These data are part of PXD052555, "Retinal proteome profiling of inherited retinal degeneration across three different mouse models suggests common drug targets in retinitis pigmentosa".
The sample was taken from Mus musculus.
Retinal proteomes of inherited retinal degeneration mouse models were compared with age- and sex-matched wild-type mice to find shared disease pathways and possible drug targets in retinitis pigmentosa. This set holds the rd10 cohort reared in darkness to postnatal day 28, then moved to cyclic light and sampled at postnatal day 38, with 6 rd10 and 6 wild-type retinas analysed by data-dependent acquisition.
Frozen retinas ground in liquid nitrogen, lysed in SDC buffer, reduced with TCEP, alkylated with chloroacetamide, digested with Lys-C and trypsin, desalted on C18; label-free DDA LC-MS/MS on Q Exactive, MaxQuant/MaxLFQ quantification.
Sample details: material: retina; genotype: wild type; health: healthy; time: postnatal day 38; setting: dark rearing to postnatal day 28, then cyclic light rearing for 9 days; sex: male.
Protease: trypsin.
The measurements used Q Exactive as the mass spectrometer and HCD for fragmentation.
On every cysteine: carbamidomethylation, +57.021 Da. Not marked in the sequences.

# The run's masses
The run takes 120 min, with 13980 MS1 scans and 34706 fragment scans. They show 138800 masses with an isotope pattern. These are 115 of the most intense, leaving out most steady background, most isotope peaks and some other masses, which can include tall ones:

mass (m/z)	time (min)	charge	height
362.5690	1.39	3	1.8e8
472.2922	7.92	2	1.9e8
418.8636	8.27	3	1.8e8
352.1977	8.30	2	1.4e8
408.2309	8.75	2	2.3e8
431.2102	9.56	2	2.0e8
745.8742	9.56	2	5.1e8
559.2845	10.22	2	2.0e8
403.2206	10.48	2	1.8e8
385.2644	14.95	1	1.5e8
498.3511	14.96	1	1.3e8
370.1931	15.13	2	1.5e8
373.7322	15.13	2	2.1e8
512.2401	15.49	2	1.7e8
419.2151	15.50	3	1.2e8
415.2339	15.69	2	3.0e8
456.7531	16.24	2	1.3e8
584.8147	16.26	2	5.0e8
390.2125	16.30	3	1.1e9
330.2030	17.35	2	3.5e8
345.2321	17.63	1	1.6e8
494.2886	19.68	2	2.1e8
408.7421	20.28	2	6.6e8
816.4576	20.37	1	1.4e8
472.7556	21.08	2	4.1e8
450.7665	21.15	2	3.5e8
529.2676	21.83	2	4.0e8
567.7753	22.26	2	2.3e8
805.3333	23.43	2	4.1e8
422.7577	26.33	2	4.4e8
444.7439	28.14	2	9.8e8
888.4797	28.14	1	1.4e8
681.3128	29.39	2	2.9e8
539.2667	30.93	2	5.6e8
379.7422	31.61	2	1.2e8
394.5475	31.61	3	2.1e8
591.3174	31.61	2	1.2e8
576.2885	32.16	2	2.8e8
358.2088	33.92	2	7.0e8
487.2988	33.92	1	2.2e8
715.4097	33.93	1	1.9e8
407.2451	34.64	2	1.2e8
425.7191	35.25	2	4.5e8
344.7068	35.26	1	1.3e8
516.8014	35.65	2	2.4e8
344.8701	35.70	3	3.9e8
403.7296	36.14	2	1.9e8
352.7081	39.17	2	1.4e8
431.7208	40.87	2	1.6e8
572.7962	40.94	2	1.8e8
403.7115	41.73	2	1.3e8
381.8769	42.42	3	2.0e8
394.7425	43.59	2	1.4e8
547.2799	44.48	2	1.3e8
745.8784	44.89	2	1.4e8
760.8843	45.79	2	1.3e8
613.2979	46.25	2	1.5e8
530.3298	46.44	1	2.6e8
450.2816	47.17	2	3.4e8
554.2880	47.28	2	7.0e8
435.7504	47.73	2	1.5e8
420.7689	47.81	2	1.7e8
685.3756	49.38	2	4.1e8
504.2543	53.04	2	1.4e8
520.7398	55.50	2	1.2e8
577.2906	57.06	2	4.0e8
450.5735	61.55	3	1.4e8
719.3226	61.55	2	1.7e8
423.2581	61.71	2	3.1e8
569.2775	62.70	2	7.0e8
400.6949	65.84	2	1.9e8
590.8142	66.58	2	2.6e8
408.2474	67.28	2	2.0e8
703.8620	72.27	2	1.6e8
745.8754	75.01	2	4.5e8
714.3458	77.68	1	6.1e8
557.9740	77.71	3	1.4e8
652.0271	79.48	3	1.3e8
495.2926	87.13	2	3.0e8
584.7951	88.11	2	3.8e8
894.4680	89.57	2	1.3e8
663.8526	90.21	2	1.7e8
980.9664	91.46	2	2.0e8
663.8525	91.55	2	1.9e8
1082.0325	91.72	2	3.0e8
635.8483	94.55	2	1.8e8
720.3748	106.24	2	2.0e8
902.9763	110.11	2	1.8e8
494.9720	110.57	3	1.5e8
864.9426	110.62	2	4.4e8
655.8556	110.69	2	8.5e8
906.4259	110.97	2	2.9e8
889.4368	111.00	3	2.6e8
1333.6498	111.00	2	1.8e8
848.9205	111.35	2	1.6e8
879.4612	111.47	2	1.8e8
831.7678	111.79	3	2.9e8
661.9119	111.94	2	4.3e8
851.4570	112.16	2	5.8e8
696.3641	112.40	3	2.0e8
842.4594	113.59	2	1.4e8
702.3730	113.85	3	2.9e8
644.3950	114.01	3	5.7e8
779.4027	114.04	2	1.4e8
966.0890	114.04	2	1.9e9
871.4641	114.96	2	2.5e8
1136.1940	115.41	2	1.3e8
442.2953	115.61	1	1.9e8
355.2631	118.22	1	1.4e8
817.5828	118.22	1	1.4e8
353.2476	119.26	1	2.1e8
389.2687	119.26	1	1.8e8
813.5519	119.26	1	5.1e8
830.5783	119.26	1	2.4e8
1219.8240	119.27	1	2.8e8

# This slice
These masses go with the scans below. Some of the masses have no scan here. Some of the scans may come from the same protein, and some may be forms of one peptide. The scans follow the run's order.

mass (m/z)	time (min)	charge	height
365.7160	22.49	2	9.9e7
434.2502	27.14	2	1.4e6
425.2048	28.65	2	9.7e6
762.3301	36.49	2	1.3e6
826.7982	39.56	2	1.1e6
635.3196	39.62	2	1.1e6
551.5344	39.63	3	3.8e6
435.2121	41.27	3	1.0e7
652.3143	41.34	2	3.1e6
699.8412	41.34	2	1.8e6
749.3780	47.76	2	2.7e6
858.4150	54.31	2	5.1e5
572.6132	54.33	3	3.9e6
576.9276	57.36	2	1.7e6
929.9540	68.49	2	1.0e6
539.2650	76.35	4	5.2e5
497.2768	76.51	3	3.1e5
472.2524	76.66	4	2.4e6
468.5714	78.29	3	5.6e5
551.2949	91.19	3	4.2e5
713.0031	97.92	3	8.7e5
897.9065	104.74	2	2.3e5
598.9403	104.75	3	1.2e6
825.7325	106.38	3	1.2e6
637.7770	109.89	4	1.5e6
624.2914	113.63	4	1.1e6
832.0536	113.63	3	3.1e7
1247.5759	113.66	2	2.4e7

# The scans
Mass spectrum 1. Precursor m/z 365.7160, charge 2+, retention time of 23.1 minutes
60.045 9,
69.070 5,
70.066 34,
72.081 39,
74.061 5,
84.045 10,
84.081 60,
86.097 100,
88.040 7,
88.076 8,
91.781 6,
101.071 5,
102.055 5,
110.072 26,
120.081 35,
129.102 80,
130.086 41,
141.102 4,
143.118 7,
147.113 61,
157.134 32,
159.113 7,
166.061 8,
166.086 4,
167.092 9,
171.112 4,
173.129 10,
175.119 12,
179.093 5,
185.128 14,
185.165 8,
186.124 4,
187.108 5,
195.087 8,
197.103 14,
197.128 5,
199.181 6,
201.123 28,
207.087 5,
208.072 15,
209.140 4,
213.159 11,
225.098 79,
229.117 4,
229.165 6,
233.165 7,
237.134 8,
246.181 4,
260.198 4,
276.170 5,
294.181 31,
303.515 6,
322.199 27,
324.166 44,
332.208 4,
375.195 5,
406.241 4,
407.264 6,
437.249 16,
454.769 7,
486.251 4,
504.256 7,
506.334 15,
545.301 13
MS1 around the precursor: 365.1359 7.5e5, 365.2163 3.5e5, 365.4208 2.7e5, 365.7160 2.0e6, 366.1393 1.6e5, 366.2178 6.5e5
Interpreted peaks: none made
Best match: no peptide assigned

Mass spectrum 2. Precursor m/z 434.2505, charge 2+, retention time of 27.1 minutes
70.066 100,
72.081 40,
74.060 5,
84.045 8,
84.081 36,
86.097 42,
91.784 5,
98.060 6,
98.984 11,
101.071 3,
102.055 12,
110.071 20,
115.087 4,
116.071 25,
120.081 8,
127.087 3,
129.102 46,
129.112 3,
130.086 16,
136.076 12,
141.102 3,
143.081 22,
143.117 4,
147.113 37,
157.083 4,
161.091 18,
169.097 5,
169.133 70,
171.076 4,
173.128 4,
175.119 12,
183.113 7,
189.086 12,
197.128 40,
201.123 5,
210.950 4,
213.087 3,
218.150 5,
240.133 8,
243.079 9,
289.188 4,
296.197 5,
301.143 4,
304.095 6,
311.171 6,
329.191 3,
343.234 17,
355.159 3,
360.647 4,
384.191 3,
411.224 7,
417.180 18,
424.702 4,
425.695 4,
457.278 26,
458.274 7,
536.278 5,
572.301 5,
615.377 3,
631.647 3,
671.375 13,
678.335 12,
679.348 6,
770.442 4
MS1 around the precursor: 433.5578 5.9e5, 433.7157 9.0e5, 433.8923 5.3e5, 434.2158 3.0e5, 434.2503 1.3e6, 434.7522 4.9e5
Interpreted peaks: imm P 70.066, imm V 72.081, imm K-NH3 84.081, internal AA-CO 115.087, y1-H2O 129.102, y1-NH3 130.086, internal PA-CO 141.102, internal AA 143.081, y1 147.113, internal PA 169.097, a2 169.133, b2 197.128, y2-NH3 201.123, internal DP 213.087, y2 218.150, internal PAA 240.133, y3 289.188, b3 296.197, internal PAAA 311.171, internal DPAA 355.159, b4 411.224, y5 457.278, y6 572.301, y7 671.375, y8 770.442
Best match: PVVDPAAAK
How sure: near certain
Protein: Anamorsin (Ciapin1, Q8WTY4)

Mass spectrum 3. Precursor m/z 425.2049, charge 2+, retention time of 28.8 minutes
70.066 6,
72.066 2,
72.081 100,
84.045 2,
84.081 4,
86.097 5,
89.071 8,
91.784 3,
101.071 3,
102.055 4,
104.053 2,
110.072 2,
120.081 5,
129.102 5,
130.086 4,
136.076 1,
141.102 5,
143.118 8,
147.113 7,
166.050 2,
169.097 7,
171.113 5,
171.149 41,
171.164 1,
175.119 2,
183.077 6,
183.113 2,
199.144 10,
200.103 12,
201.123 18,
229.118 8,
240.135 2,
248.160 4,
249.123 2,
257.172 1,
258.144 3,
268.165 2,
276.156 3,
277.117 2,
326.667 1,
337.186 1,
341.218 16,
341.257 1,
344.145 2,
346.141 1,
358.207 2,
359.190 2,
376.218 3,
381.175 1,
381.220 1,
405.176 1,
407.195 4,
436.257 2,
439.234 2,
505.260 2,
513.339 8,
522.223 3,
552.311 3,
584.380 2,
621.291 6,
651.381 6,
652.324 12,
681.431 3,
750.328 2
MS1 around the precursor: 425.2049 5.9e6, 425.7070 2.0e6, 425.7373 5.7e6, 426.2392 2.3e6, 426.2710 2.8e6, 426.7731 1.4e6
Interpreted peaks: imm V 72.081, imm E-H2O 84.045, imm K-NH3 84.081, imm E 102.055, imm M 104.053, y1-H2O 129.102, y1-NH3 130.086, y1 147.113, a2 201.123, b2 229.118, y2-H2O 258.144, y2 276.156, internal EVD 344.145, internal VDM 346.141, y3 407.195, y4 522.223, y5 621.291, y6 750.328
Best match: VEVDMEK
How sure: near certain
Protein: Vesicle-fusing ATPase (Nsf, P46460) (or a close relative)

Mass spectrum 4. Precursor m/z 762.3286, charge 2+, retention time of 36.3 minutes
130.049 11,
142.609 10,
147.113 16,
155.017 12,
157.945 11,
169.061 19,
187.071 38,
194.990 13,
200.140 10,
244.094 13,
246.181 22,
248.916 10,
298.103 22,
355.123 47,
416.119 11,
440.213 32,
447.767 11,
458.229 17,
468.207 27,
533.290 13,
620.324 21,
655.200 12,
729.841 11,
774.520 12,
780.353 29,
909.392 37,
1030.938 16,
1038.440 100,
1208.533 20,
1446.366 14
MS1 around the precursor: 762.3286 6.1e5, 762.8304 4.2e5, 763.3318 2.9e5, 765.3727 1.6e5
Interpreted peaks: y1 147.113, b2-H2O 169.061, b2 187.071, internal GEG 244.094, y2 246.181, b3-H2O 298.103, b4-H2O 355.123, b5-H2O 468.207, y5 533.290, y6 620.324, y7 780.353, y8 909.392, y9 1038.440, y11 1208.533
Best match: EGEGIEECSGTEVK
How sure: near certain
Protein: Protein 4.1 (Epb41, P48193)

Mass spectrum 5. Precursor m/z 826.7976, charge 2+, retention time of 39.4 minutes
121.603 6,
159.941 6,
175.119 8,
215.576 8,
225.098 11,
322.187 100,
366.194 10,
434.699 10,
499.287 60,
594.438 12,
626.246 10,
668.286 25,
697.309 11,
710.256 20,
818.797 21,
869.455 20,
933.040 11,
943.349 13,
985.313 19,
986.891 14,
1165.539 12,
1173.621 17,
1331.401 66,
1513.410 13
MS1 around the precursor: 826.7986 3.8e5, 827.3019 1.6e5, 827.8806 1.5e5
Interpreted peaks: y1 175.119, y2 322.187, y5 668.286, b5 710.256, b7 985.313, b10 1331.401
Best match: RYDCDCDCADFR
How sure: very likely
Protein: Gamma-crystallin S (Crygs, O35486)

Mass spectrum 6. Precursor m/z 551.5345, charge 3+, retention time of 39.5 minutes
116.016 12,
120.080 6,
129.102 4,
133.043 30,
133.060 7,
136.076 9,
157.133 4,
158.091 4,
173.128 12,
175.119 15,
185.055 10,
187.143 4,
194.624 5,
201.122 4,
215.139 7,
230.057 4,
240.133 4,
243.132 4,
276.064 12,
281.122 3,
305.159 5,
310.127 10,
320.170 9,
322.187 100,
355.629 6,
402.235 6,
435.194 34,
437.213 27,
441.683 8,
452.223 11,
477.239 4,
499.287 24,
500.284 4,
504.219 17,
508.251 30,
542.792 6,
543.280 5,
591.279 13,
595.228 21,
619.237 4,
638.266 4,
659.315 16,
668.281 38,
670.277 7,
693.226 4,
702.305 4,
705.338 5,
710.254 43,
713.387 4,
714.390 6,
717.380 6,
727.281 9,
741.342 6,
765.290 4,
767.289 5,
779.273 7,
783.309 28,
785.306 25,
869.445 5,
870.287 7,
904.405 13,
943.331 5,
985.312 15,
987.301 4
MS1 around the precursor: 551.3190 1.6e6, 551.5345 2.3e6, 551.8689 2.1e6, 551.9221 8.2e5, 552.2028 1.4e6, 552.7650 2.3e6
Same neutral mass as scan 5, in a different charge state and at about the same time. Shared peaks include scan 5's b5, b7, y1, y2 and y5.
Interpreted peaks: imm F 120.080, imm C(cam) 133.043, imm Y 136.076, y1-NH3 158.091, y1 175.119, internal DC 276.064, y2-NH3 305.159, b2 320.170, y2 322.187, b5++ 355.629, b3 435.194, y3 437.213, y4 508.251, b4 595.228, y5 668.281, b5-NH3 693.226, b5 710.254, y6-H2O 765.290, y6 783.309, b6 870.287, y7 943.331, b7 985.312
Best match: RYDCDCDCADFR
How sure: near certain
Protein: Gamma-crystallin S (Crygs, O35486)

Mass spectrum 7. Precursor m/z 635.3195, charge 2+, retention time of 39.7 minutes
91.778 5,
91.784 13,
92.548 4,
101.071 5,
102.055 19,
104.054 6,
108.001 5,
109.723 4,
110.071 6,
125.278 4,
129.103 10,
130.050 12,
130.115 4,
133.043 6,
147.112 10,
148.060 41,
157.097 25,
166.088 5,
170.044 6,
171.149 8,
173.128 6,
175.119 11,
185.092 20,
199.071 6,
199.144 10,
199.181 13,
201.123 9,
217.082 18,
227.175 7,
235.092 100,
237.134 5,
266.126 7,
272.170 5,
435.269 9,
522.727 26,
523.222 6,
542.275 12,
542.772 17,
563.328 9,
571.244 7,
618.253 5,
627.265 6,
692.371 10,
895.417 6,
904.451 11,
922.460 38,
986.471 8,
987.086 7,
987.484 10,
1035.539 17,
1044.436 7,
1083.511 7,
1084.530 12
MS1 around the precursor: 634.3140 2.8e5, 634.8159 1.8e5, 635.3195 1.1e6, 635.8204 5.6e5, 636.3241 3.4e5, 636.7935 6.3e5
Interpreted peaks: imm Q 101.071, imm E 102.055, imm H 110.071, y1-H2O 130.050, y1 148.060, a2 171.149, internal IS-CO 173.128, b2 199.144, internal IS 201.123, y2-H2O 217.082, y2 235.092, internal VH 237.134, internal HQ 266.126, b4 435.269, b5 563.328, b6 692.371, b8-H2O 904.451, b8 922.460, b9 1035.539
Best match: VVVHQETEISE
How sure: near certain
Protein: Protein 4.1 (Epb41, P48193)

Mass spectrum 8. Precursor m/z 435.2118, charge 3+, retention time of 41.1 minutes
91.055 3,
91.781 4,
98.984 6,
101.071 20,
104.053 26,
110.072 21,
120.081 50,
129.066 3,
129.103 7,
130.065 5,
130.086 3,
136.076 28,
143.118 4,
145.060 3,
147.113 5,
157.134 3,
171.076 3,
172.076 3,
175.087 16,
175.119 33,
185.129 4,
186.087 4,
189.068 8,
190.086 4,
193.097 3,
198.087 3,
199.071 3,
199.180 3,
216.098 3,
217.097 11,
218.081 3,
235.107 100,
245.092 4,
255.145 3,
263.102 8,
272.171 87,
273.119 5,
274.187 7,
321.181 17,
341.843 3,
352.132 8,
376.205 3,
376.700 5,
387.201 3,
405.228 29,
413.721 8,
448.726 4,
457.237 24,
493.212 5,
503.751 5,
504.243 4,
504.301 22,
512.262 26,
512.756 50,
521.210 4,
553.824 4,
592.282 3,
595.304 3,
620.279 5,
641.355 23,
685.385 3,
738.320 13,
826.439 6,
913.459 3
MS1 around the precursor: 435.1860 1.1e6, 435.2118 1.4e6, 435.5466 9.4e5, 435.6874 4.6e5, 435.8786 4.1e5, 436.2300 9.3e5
Interpreted peaks: imm Q 101.071, imm M 104.053, imm H 110.072, imm F 120.081, internal SG 145.060, y1 175.119, internal GQ 186.087, internal QS-H2O 198.087, internal QS 216.098, a2 235.107, b2-H2O 245.092, b2 263.102, internal QSG 273.119, y2 274.187, y5++ 321.181, y6-NH3++ 376.700, y3 405.228, y7++ 413.721, y8-NH3++ 448.726, y8++ 457.237, y4 504.301, y9-H2O++ 512.262, y9-NH3++ 512.756, y5 641.355, y7 826.439, y8 913.459
Best match: DFQSGQHVMVR
How sure: near certain
Protein: Vesicle-fusing ATPase (Nsf, P46460)

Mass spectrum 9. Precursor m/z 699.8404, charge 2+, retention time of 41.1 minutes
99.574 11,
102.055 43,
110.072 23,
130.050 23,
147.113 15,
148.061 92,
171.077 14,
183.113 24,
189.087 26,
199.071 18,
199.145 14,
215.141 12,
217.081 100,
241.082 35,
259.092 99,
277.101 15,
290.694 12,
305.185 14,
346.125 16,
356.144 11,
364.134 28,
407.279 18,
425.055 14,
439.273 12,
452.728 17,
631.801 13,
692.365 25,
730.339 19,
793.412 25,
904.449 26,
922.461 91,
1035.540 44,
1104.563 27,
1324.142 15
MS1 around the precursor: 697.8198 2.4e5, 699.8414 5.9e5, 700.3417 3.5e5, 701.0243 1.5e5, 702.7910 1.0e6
Against scan 7, this peptide measures about 129.04 Da heavier. Recurring here: scan 7's b2, b6, b8, b9 and y1. Moved by the same mass: that scan's y2 to 364.134 (y3 here).
Interpreted peaks: imm E 102.055, imm H 110.072, y1-H2O 130.050, y1 148.061, internal SE-CO 189.087, internal SE-H2O 199.071, b2 199.145, internal SE 217.081, y2-H2O 259.092, y2 277.101, y3-H2O 346.125, y3 364.134, b8-H2O++ 452.728, b6 692.365, b7 793.412, b8-H2O 904.449, b8 922.461, b9 1035.540, b10-H2O 1104.563
Best match: VVVHQETEISEE
How sure: near certain
Protein: Protein 4.1 (Epb41, P48193)

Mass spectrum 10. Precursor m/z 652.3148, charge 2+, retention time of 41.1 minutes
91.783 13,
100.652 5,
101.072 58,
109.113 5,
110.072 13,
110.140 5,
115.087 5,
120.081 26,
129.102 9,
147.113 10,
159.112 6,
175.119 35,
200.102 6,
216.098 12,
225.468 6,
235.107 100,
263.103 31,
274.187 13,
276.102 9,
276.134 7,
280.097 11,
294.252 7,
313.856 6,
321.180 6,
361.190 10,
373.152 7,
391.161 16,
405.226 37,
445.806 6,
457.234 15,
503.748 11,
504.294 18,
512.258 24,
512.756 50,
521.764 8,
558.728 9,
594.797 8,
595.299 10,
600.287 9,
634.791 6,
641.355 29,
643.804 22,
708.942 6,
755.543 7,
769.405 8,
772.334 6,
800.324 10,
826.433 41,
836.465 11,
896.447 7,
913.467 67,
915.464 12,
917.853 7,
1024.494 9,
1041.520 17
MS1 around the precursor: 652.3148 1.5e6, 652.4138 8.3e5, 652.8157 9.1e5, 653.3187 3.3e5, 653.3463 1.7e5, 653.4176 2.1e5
Same neutral mass as scan 8, at another charge and at about the same time. Recurring here: that scan's y2, y3, y4, y5, y5++, y7, y8 and y8++.
Interpreted peaks: imm Q 101.072, imm H 110.072, imm F 120.081, y1 175.119, internal QS 216.098, a2 235.107, b2 263.103, y2 274.187, internal FQ 276.134, y5++ 321.180, b3-H2O 373.152, b3 391.161, y3 405.226, y8++ 457.234, y4 504.294, y9-H2O++ 512.258, y9-NH3++ 512.756, y10++ 594.797, y10++ M+1 595.299, y5 641.355, p-NH3++ 643.804, y6 769.405, a7 772.334, b7 800.324, y7 826.433, y8-NH3 896.447, y8 913.467, y9-NH3 1024.494, y9 1041.520
Best match: DFQSGQHVMVR
How sure: near certain
Protein: Vesicle-fusing ATPase (Nsf, P46460)

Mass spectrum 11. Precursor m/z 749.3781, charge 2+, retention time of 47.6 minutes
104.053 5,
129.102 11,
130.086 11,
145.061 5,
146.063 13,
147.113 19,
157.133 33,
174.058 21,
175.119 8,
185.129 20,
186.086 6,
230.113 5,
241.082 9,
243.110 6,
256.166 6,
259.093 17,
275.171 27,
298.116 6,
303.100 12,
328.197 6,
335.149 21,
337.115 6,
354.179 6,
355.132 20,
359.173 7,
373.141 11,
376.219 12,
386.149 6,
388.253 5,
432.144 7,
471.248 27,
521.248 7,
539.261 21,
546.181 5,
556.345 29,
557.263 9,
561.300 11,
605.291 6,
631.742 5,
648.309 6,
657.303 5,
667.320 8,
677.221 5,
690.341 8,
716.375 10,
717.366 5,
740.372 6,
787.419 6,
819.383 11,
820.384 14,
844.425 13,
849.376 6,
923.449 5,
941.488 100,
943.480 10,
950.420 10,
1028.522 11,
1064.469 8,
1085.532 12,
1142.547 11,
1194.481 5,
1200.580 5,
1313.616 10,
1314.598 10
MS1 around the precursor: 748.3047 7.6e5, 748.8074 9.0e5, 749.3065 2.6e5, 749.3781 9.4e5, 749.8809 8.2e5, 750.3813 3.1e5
Interpreted peaks: y1-H2O 129.102, y1-NH3 130.086, internal GS 145.061, y1 147.113, a2 157.133, b2 185.129, y3 275.171, internal PGAC 386.149, y4 388.253, y10++ 471.248, b8-H2O 539.261, y6 556.345, b8 557.263, y16-H2O++ 648.309, y7 716.375, p-H2O++ 740.372, y8 787.419, y9 844.425, y10 941.488, y11 1028.522, y12 1085.532, y13 1142.547, y16 1313.616
Best match: ALGGGGGSPGACPALGAK
How sure: near certain
Protein: Isoform 3 of Reticulon-3 (Rtn3, Q9ES97-3) (or a close relative)

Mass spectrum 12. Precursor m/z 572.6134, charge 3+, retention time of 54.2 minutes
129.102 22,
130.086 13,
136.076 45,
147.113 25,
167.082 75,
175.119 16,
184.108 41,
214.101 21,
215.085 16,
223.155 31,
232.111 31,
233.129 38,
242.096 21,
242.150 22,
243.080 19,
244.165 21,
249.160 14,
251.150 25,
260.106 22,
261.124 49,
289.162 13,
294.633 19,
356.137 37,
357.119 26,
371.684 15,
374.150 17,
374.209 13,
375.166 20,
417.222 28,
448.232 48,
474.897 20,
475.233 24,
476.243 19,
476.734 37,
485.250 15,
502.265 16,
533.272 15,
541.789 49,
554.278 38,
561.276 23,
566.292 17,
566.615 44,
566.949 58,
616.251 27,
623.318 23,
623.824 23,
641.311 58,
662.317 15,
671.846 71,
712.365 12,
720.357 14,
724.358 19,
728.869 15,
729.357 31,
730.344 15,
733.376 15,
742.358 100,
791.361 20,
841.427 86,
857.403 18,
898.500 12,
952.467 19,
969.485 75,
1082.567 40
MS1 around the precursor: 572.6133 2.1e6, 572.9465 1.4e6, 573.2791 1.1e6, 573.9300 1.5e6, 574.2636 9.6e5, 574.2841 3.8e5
Interpreted peaks: imm Y 136.076, y1 175.119, a2 232.111, internal PY-CO 233.129, b2-H2O 242.096, internal IQ 242.150, b2-NH3 243.080, b2 260.106, internal PY 261.124, y2 289.162, b3-H2O 356.137, b3-NH3 357.119, y6++ 371.684, b3 374.150, internal PYI 374.209, internal NPY 375.166, y3 417.222, y11+++ 448.232, y8-H2O++ 476.243, y8-NH3++ 476.734, y8++ 485.250, internal PYIQ 502.265, y9-NH3++ 533.272, y9++ 541.789, y4 554.278, p-H2O+++ 566.615, p-H2O+++ M+1 566.949, b5-H2O 616.251, y10++ 623.318, y10++ M+1 623.824, y5 641.311, y11++ 671.846, y12-NH3++ 720.357, y12++ 728.869, y6 742.358, y7 841.427, b7-H2O 857.403, y8-NH3 952.467, y8 969.485, y9 1082.567
Best match: QMNPYIQVTSHQNR
How sure: near certain
Protein: Ubiquitin-like modifier-activating enzyme 1 (Uba1, Q02053)

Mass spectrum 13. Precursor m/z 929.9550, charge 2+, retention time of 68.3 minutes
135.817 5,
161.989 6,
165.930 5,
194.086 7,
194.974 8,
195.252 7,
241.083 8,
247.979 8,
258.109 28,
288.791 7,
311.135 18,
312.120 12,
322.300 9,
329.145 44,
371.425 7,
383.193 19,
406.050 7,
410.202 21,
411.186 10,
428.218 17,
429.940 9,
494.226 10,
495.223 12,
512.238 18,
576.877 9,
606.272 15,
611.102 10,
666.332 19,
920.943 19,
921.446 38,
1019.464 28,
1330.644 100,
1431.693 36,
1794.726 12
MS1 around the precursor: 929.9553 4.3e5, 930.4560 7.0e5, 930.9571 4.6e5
Interpreted peaks: b2-NH3 241.083, b2 258.109, b3-H2O 311.135, b3-NH3 312.120, b3 329.145, b4-H2O 410.202, b4-NH3 411.186, b4 428.218, b5-NH3 512.238, y6 606.272, p-H2O++ 920.943, p-NH3++ 921.446, y10 1019.464, y13 1330.644, y14 1431.693
Best match: QEAVTPTLGDIQGGDTEK
How sure: very likely
Protein: Vesicular glutamate transporter 1 (Slc17a7, A0A1B0GRU0)

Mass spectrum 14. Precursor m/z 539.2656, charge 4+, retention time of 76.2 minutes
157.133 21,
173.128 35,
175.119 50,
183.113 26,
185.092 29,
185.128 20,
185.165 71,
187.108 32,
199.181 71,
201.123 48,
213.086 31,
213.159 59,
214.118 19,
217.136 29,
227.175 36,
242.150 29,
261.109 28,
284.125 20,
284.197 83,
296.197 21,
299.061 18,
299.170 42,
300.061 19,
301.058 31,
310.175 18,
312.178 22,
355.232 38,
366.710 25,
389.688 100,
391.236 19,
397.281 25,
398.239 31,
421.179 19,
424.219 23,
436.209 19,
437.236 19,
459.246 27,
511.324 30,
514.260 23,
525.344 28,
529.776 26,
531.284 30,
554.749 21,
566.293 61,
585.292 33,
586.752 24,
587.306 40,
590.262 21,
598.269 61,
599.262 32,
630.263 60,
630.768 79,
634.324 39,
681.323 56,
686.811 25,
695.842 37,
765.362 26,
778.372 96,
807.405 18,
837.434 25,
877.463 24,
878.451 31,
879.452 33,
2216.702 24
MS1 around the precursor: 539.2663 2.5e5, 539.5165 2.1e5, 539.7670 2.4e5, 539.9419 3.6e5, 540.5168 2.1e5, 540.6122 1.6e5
Interpreted peaks: y1 175.119, a2 199.181, b2 227.175, y2 312.178, b3 355.232, y6++ 436.209, y3 459.246, b5 525.344, y9-CH4SO++ 554.749, y9++ 586.752, y4 587.306, y10-CH4SO++ 598.269, y10++ 630.263, y10++ M+1 630.768, y11++ 686.811, y6-CH4SO 807.405
Best match: ILQVAQELSGEDM(ox)HQFHR
How sure: near certain
Protein: Translin-associated protein X (Tsnax, Q9QZE7)

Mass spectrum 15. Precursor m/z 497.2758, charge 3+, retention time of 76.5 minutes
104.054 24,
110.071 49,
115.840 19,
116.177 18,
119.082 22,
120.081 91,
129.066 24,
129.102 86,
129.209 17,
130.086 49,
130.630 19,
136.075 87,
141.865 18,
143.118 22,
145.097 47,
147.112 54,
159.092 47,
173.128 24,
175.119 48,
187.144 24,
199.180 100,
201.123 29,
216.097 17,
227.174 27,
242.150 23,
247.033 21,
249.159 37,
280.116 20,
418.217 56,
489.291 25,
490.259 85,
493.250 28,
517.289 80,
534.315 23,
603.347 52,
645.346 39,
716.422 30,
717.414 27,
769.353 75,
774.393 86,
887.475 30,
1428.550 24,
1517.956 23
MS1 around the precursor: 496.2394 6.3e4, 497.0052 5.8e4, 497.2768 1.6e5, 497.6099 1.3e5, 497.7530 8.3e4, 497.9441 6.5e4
Interpreted peaks: imm F 120.081, y1-H2O 129.102, y1-NH3 130.086, y1 147.112, b4 418.217, a5 489.291, y4 490.259, b5 517.289, y5 603.347, b6 645.346, y6 716.422, b7 774.393, b8 887.475
Best match: RFGGVQELLSQQK
How sure: near certain
Protein: ADP-ribose glycohydrolase OARD1 (Oard1, Q8R5F3)

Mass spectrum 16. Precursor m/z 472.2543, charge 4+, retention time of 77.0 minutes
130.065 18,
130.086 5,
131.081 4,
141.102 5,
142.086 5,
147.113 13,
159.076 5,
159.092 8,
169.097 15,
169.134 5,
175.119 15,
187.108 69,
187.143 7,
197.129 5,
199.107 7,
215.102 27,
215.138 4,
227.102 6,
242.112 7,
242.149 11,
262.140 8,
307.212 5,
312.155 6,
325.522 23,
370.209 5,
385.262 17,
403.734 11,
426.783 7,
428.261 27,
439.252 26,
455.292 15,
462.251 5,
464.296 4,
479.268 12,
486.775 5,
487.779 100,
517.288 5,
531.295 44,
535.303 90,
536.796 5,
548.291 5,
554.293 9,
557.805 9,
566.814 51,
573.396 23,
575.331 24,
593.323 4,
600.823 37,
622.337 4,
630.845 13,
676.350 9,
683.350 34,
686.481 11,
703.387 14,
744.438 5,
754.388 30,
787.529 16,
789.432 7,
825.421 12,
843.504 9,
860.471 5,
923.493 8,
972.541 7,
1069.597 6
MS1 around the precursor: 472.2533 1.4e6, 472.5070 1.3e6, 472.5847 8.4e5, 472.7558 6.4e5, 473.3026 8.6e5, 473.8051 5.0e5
Interpreted peaks: internal AS-CO 131.081, internal PA-CO 141.102, internal AS 159.076, imm W 159.092, internal PA 169.097, internal PV-CO 169.134, y1 175.119, internal PV 197.129, internal IQ 242.149, b3-H2O 307.212, internal PVD 312.155, y8+++ 325.522, y6++ 403.734, y7++ 439.252, y8-NH3++ 479.268, y8++ 487.779, y9++ 531.295, y4-NH3 548.291, y15+++ 554.293, y10-H2O++ 557.805, y10++ 566.814, y11-H2O++ 593.323, y12++ 630.845, y5-NH3 676.350, b6 683.350, b7 754.388, y6-NH3 789.432, b8 825.421, y7-NH3 860.471
Best match: KPVDWGAASPAIQSFRR
How sure: near certain
Protein: Gamma-crystallin S (Crygs, O35486)
Likely co-fragmented peptide: DVMPEVNRVLDK, 3+, precursor 472.25. Ions: y1 147.113, b2 215.102, y2 262.140, y6 744.438, y7 843.504, y8 972.541, y9 1069.597

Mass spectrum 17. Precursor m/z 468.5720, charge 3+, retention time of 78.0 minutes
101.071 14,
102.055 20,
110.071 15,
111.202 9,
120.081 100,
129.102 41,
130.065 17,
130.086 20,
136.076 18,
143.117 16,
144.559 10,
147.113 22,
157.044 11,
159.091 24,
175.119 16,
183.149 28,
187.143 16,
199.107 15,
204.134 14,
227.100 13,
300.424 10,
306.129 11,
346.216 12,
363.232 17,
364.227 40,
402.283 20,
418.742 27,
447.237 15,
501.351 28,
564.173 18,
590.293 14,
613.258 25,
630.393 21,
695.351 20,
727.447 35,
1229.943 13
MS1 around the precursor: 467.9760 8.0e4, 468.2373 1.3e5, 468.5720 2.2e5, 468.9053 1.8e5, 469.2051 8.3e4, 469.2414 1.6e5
Interpreted peaks: imm E 102.055, y1-H2O 129.102, y1-NH3 130.086, y1 147.113, imm W 159.091, a2 306.129, y6++ 364.227, y3 402.283, p-CH4SO+++ 447.237, y4 501.351, b4 564.173, b5-CH4SO 613.258, y5 630.393, y6 727.447
Best match: M(ox)WDDLPEVVRK
How sure: near certain
Protein: D-beta-hydroxybutyrate dehydrogenase, mitochondrial (Bdh1, Q80XN0)

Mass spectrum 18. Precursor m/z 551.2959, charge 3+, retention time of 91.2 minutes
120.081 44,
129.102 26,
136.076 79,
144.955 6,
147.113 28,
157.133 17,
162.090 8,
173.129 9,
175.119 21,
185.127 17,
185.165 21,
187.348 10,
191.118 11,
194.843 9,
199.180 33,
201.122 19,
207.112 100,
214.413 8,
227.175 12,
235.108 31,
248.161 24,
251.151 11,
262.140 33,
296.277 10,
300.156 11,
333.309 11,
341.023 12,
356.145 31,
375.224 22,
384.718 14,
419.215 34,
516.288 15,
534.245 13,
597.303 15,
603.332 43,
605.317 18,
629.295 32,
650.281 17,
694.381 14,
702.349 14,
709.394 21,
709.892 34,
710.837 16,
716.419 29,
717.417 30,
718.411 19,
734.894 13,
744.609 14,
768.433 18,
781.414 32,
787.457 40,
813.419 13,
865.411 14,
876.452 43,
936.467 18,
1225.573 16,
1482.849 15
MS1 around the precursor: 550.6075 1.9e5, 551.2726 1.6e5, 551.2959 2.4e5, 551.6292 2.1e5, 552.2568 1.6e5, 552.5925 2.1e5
Interpreted peaks: y1-H2O 129.102, imm Y 136.076, y1 147.113, a2 207.112, b2 235.108, y2 262.140, internal ALD 300.156, y3 375.224, y5 603.332, b6 702.349, y12++ 709.394, y12++ M+1 709.892, y6 716.419, y7 787.457, b7 865.411, b8 936.467
Best match: AYVRDPYALDLIDK
How sure: near certain
Protein: Cyclin-dependent kinase 9 (Cdk9, Q99J95)

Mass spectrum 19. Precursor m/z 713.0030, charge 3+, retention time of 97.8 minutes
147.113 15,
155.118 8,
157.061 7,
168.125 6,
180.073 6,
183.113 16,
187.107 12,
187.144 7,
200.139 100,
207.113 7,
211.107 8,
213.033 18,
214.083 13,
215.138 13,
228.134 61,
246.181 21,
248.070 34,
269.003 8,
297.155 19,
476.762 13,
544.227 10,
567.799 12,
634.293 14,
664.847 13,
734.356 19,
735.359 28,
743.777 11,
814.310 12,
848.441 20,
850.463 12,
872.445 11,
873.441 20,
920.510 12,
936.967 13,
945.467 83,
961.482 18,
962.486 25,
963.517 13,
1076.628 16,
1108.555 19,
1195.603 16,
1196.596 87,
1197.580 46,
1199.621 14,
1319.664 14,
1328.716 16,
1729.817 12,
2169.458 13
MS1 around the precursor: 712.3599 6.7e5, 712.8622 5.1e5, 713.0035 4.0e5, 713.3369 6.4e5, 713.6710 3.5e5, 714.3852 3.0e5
Interpreted peaks: y1 147.113, y2 246.181, b2 248.070, y10++ 664.847, y6 850.463, y14++ 873.441, y16-NH3++ 936.967, y16++ 945.467, y8 1076.628, y10 1328.716
Best match: SCGSSCAVHDLIFWRDVK
How sure: very likely
Protein: Isoform 3 of Reticulon-3 (Rtn3, Q9ES97-3)

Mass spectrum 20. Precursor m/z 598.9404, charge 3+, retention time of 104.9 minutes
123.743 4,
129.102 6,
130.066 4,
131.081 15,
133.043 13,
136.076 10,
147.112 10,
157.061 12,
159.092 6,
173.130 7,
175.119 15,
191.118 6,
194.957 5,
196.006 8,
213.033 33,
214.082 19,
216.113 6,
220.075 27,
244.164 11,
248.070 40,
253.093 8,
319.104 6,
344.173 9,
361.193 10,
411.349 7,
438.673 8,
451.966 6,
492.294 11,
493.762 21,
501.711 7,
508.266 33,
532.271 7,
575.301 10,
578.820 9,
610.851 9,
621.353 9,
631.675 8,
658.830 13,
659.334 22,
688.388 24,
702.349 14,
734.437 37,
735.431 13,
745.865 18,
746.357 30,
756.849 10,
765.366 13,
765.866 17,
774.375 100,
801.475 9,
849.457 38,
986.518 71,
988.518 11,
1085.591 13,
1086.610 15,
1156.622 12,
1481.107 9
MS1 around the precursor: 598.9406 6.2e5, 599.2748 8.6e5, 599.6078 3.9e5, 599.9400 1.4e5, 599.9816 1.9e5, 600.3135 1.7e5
Relative to scan 19, this peptide measures about 342.19 Da lighter. The peaks in common include scan 19's b2. Moved by the same mass, divided by the ion's charge: scan 19's y6 to 508.266 (y3 here), y8 to 734.437 (y5 here), y10 to 986.518 (y7 here), y10++ to 493.762 (y7++ here), y14++ to 702.349 (y11++ here).
Interpreted peaks: imm C(cam) 133.043, imm W 159.092, y1 175.119, a2 220.075, b2 248.070, internal HD 253.093, internal SCA 319.104, y2-NH3 344.173, y2 361.193, y7++ 493.762, y3 508.266, y9++ 578.820, y4 621.353, y10++ 658.830, y11++ 702.349, y5 734.437, y12++ 745.865, y13-H2O++ 765.366, y13-NH3++ 765.866, y13++ 774.375, y6 849.457, y7 986.518, y8 1085.591, y9 1156.622
Best match: SCGSSCAVHDLIFWR
How sure: near certain
Protein: Isoform 3 of Reticulon-3 (Rtn3, Q9ES97-3)

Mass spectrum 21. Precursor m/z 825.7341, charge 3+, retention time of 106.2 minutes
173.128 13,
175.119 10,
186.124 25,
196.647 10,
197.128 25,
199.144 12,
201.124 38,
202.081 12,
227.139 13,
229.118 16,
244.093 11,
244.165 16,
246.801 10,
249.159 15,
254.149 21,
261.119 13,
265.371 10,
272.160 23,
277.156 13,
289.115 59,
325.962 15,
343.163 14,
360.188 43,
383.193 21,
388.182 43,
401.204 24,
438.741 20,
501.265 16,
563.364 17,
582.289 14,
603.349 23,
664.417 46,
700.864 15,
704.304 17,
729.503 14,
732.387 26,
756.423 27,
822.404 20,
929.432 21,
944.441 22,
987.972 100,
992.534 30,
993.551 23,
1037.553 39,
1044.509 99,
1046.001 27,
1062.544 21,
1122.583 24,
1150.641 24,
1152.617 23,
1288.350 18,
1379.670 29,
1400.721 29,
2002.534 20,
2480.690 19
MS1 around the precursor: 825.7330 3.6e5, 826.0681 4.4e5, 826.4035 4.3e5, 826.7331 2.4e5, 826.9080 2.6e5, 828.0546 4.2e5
Interpreted peaks: internal LS-CO 173.128, internal LS 201.124, internal SN 202.081, internal DQ 244.093, internal YL-CO 249.159, a3 261.119, internal YL 277.156, b3 289.115, a4 360.188, b4 388.182, b5 501.265, y4 563.364, y5 664.417, y11++ 700.864, y13++ 822.404, y15++ 944.441, y16++ 987.972, y8 1037.553, y17++ 1044.509, y9 1150.641, y11 1400.721
Best match: SSNVLSEDQDSYLCNVTLFRK
How sure: near certain
Protein: V-type proton ATPase subunit C 1 (Atp6v1c1, Q9Z1G3)

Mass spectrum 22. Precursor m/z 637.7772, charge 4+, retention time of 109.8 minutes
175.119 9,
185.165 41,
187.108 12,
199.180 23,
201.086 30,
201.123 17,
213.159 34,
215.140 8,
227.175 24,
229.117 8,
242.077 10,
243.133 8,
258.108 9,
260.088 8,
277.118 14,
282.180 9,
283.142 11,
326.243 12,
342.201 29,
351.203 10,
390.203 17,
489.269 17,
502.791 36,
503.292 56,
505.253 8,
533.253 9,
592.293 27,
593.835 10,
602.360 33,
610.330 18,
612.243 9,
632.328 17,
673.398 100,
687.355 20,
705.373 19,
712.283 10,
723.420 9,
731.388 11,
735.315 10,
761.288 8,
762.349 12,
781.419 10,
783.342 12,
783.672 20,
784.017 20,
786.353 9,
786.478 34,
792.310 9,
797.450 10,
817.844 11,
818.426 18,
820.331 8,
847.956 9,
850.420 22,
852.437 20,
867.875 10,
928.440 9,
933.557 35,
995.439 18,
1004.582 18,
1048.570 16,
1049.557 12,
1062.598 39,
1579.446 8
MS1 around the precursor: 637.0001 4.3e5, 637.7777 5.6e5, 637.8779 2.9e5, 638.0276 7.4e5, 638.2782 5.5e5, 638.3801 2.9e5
Interpreted peaks: b2 201.086, y2-NH3 201.123, b3 258.108, y5 505.253, y6 592.293, y7-H2O 687.355, y7 705.373, y14++ 761.288, y15++ 817.844, y19++ 995.439
Best match: AEGSDVANAVLDGADCIM(ox)LSGETAK with a calcium ion in place of two protons (+37.947 Da) (unlocalised)
How sure: toss-up
Protein: Pyruvate kinase PKM (Pkm, P52480), if the peptide is right

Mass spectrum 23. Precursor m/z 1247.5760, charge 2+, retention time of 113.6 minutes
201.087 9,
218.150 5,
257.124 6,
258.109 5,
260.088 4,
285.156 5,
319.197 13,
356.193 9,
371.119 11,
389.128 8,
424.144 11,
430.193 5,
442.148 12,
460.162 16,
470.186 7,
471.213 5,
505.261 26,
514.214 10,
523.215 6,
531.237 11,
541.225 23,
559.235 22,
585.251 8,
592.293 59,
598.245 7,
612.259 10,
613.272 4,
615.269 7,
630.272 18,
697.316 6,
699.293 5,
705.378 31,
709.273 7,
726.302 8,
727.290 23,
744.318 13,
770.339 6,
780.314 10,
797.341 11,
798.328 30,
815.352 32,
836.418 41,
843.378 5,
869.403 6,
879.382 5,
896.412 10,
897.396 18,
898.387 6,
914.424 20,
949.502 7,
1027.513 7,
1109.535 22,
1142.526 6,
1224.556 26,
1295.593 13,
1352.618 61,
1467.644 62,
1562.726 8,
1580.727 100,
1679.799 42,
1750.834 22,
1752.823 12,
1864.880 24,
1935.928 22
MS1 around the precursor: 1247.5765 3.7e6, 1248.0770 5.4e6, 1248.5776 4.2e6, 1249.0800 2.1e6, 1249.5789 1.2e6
Interpreted peaks: b2 201.087, y2 218.150, internal ANA 257.124, b3 258.109, internal GSD 260.088, internal VAN 285.156, y3 319.197, internal VANA 356.193, internal EGSD 389.128, b5 460.162, y5 505.261, a6 531.237, b6-H2O 541.225, b6 559.235, y6 592.293, b7-H2O 612.259, b7 630.272, y7 705.378, b8-H2O 726.302, b8-NH3 727.290, b8 744.318, b9-H2O 797.341, b9-NH3 798.328, b9 815.352, y8 836.418, b10-H2O 896.412, b10-NH3 897.396, b10 914.424, y9 949.502, b11 1027.513, y10 1109.535, b12 1142.526, y11 1224.556, y12 1295.593, y13 1352.618, y14 1467.644, y15-H2O 1562.726, y15 1580.727, y16 1679.799, y17 1750.834, y18 1864.880, y19 1935.928
Best match: AEGSDVANAVLDGADCIMLSGETAK
How sure: near certain
Protein: Pyruvate kinase PKM (Pkm, P52480)

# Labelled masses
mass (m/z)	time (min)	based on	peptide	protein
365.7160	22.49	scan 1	unknown	-
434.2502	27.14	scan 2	PVVDPAAAK	Ciapin1
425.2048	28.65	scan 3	VEVDMEK	Nsf (or a close relative)
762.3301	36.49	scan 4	EGEGIEECSGTEVK	Epb41
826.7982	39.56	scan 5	RYDCDCDCADFR	Crygs
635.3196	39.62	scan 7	VVVHQETEISE	Epb41
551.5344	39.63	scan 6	RYDCDCDCADFR	Crygs
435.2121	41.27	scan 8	DFQSGQHVMVR	Nsf
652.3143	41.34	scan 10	DFQSGQHVMVR	Nsf
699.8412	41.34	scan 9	VVVHQETEISEE	Epb41
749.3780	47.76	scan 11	ALGGGGGSPGACPALGAK	Rtn3 (or a close relative)
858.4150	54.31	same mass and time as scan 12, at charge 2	QMNPYIQVTSHQNR	Uba1
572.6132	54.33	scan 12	QMNPYIQVTSHQNR	Uba1
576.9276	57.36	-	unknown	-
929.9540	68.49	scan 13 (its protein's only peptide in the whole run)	QEAVTPTLGDIQGGDTEK	Slc17a7 (rests on one peptide)
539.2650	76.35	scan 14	ILQVAQELSGEDM(ox)HQFHR	Tsnax
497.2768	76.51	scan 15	RFGGVQELLSQQK	Oard1
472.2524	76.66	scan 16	KPVDWGAASPAIQSFRR	Crygs
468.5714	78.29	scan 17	M(ox)WDDLPEVVRK	Bdh1
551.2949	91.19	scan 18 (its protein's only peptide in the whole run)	AYVRDPYALDLIDK	Cdk9 (rests on one peptide)
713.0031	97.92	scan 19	SCGSSCAVHDLIFWRDVK	Rtn3
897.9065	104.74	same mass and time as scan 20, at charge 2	SCGSSCAVHDLIFWR	Rtn3
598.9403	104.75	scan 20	SCGSSCAVHDLIFWR	Rtn3
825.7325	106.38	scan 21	SSNVLSEDQDSYLCNVTLFRK	Atp6v1c1
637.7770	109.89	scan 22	AEGSDVANAVLDGADCIM(ox)LSGETAK, carrying a calcium ion in place of two protons (+37.947 Da) at an undetermined site (only a guess)	Pkm, if the peptide is right
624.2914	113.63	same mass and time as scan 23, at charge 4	AEGSDVANAVLDGADCIMLSGETAK	Pkm
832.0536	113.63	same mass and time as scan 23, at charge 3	AEGSDVANAVLDGADCIMLSGETAK	Pkm
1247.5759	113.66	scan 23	AEGSDVANAVLDGADCIMLSGETAK	Pkm

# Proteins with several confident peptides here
- Scans 3, 8 and 10: 2 peptides of Vesicle-fusing ATPase (Nsf, P46460). These scans cover residues 28-38 and 463-469 of its 744 residues. 1 of the peptides could also come from a close relative.
- Scans 4, 7 and 9: 3 peptides of Protein 4.1 (Epb41, P48193). These scans cover residues 174-187 and 847-858 of its 858 residues.
- Scans 5, 6 and 16: 2 peptides of Gamma-crystallin S (Crygs, O35486). These scans cover residues 20-31 and 159-175 of its 178 residues.
- Scans 11, 19 and 20: 3 peptides of Isoform 3 of Reticulon-3 (Rtn3, Q9ES97-3). These scans cover residues 24-59 of its 237 residues. 1 of the peptides could also come from a close relative.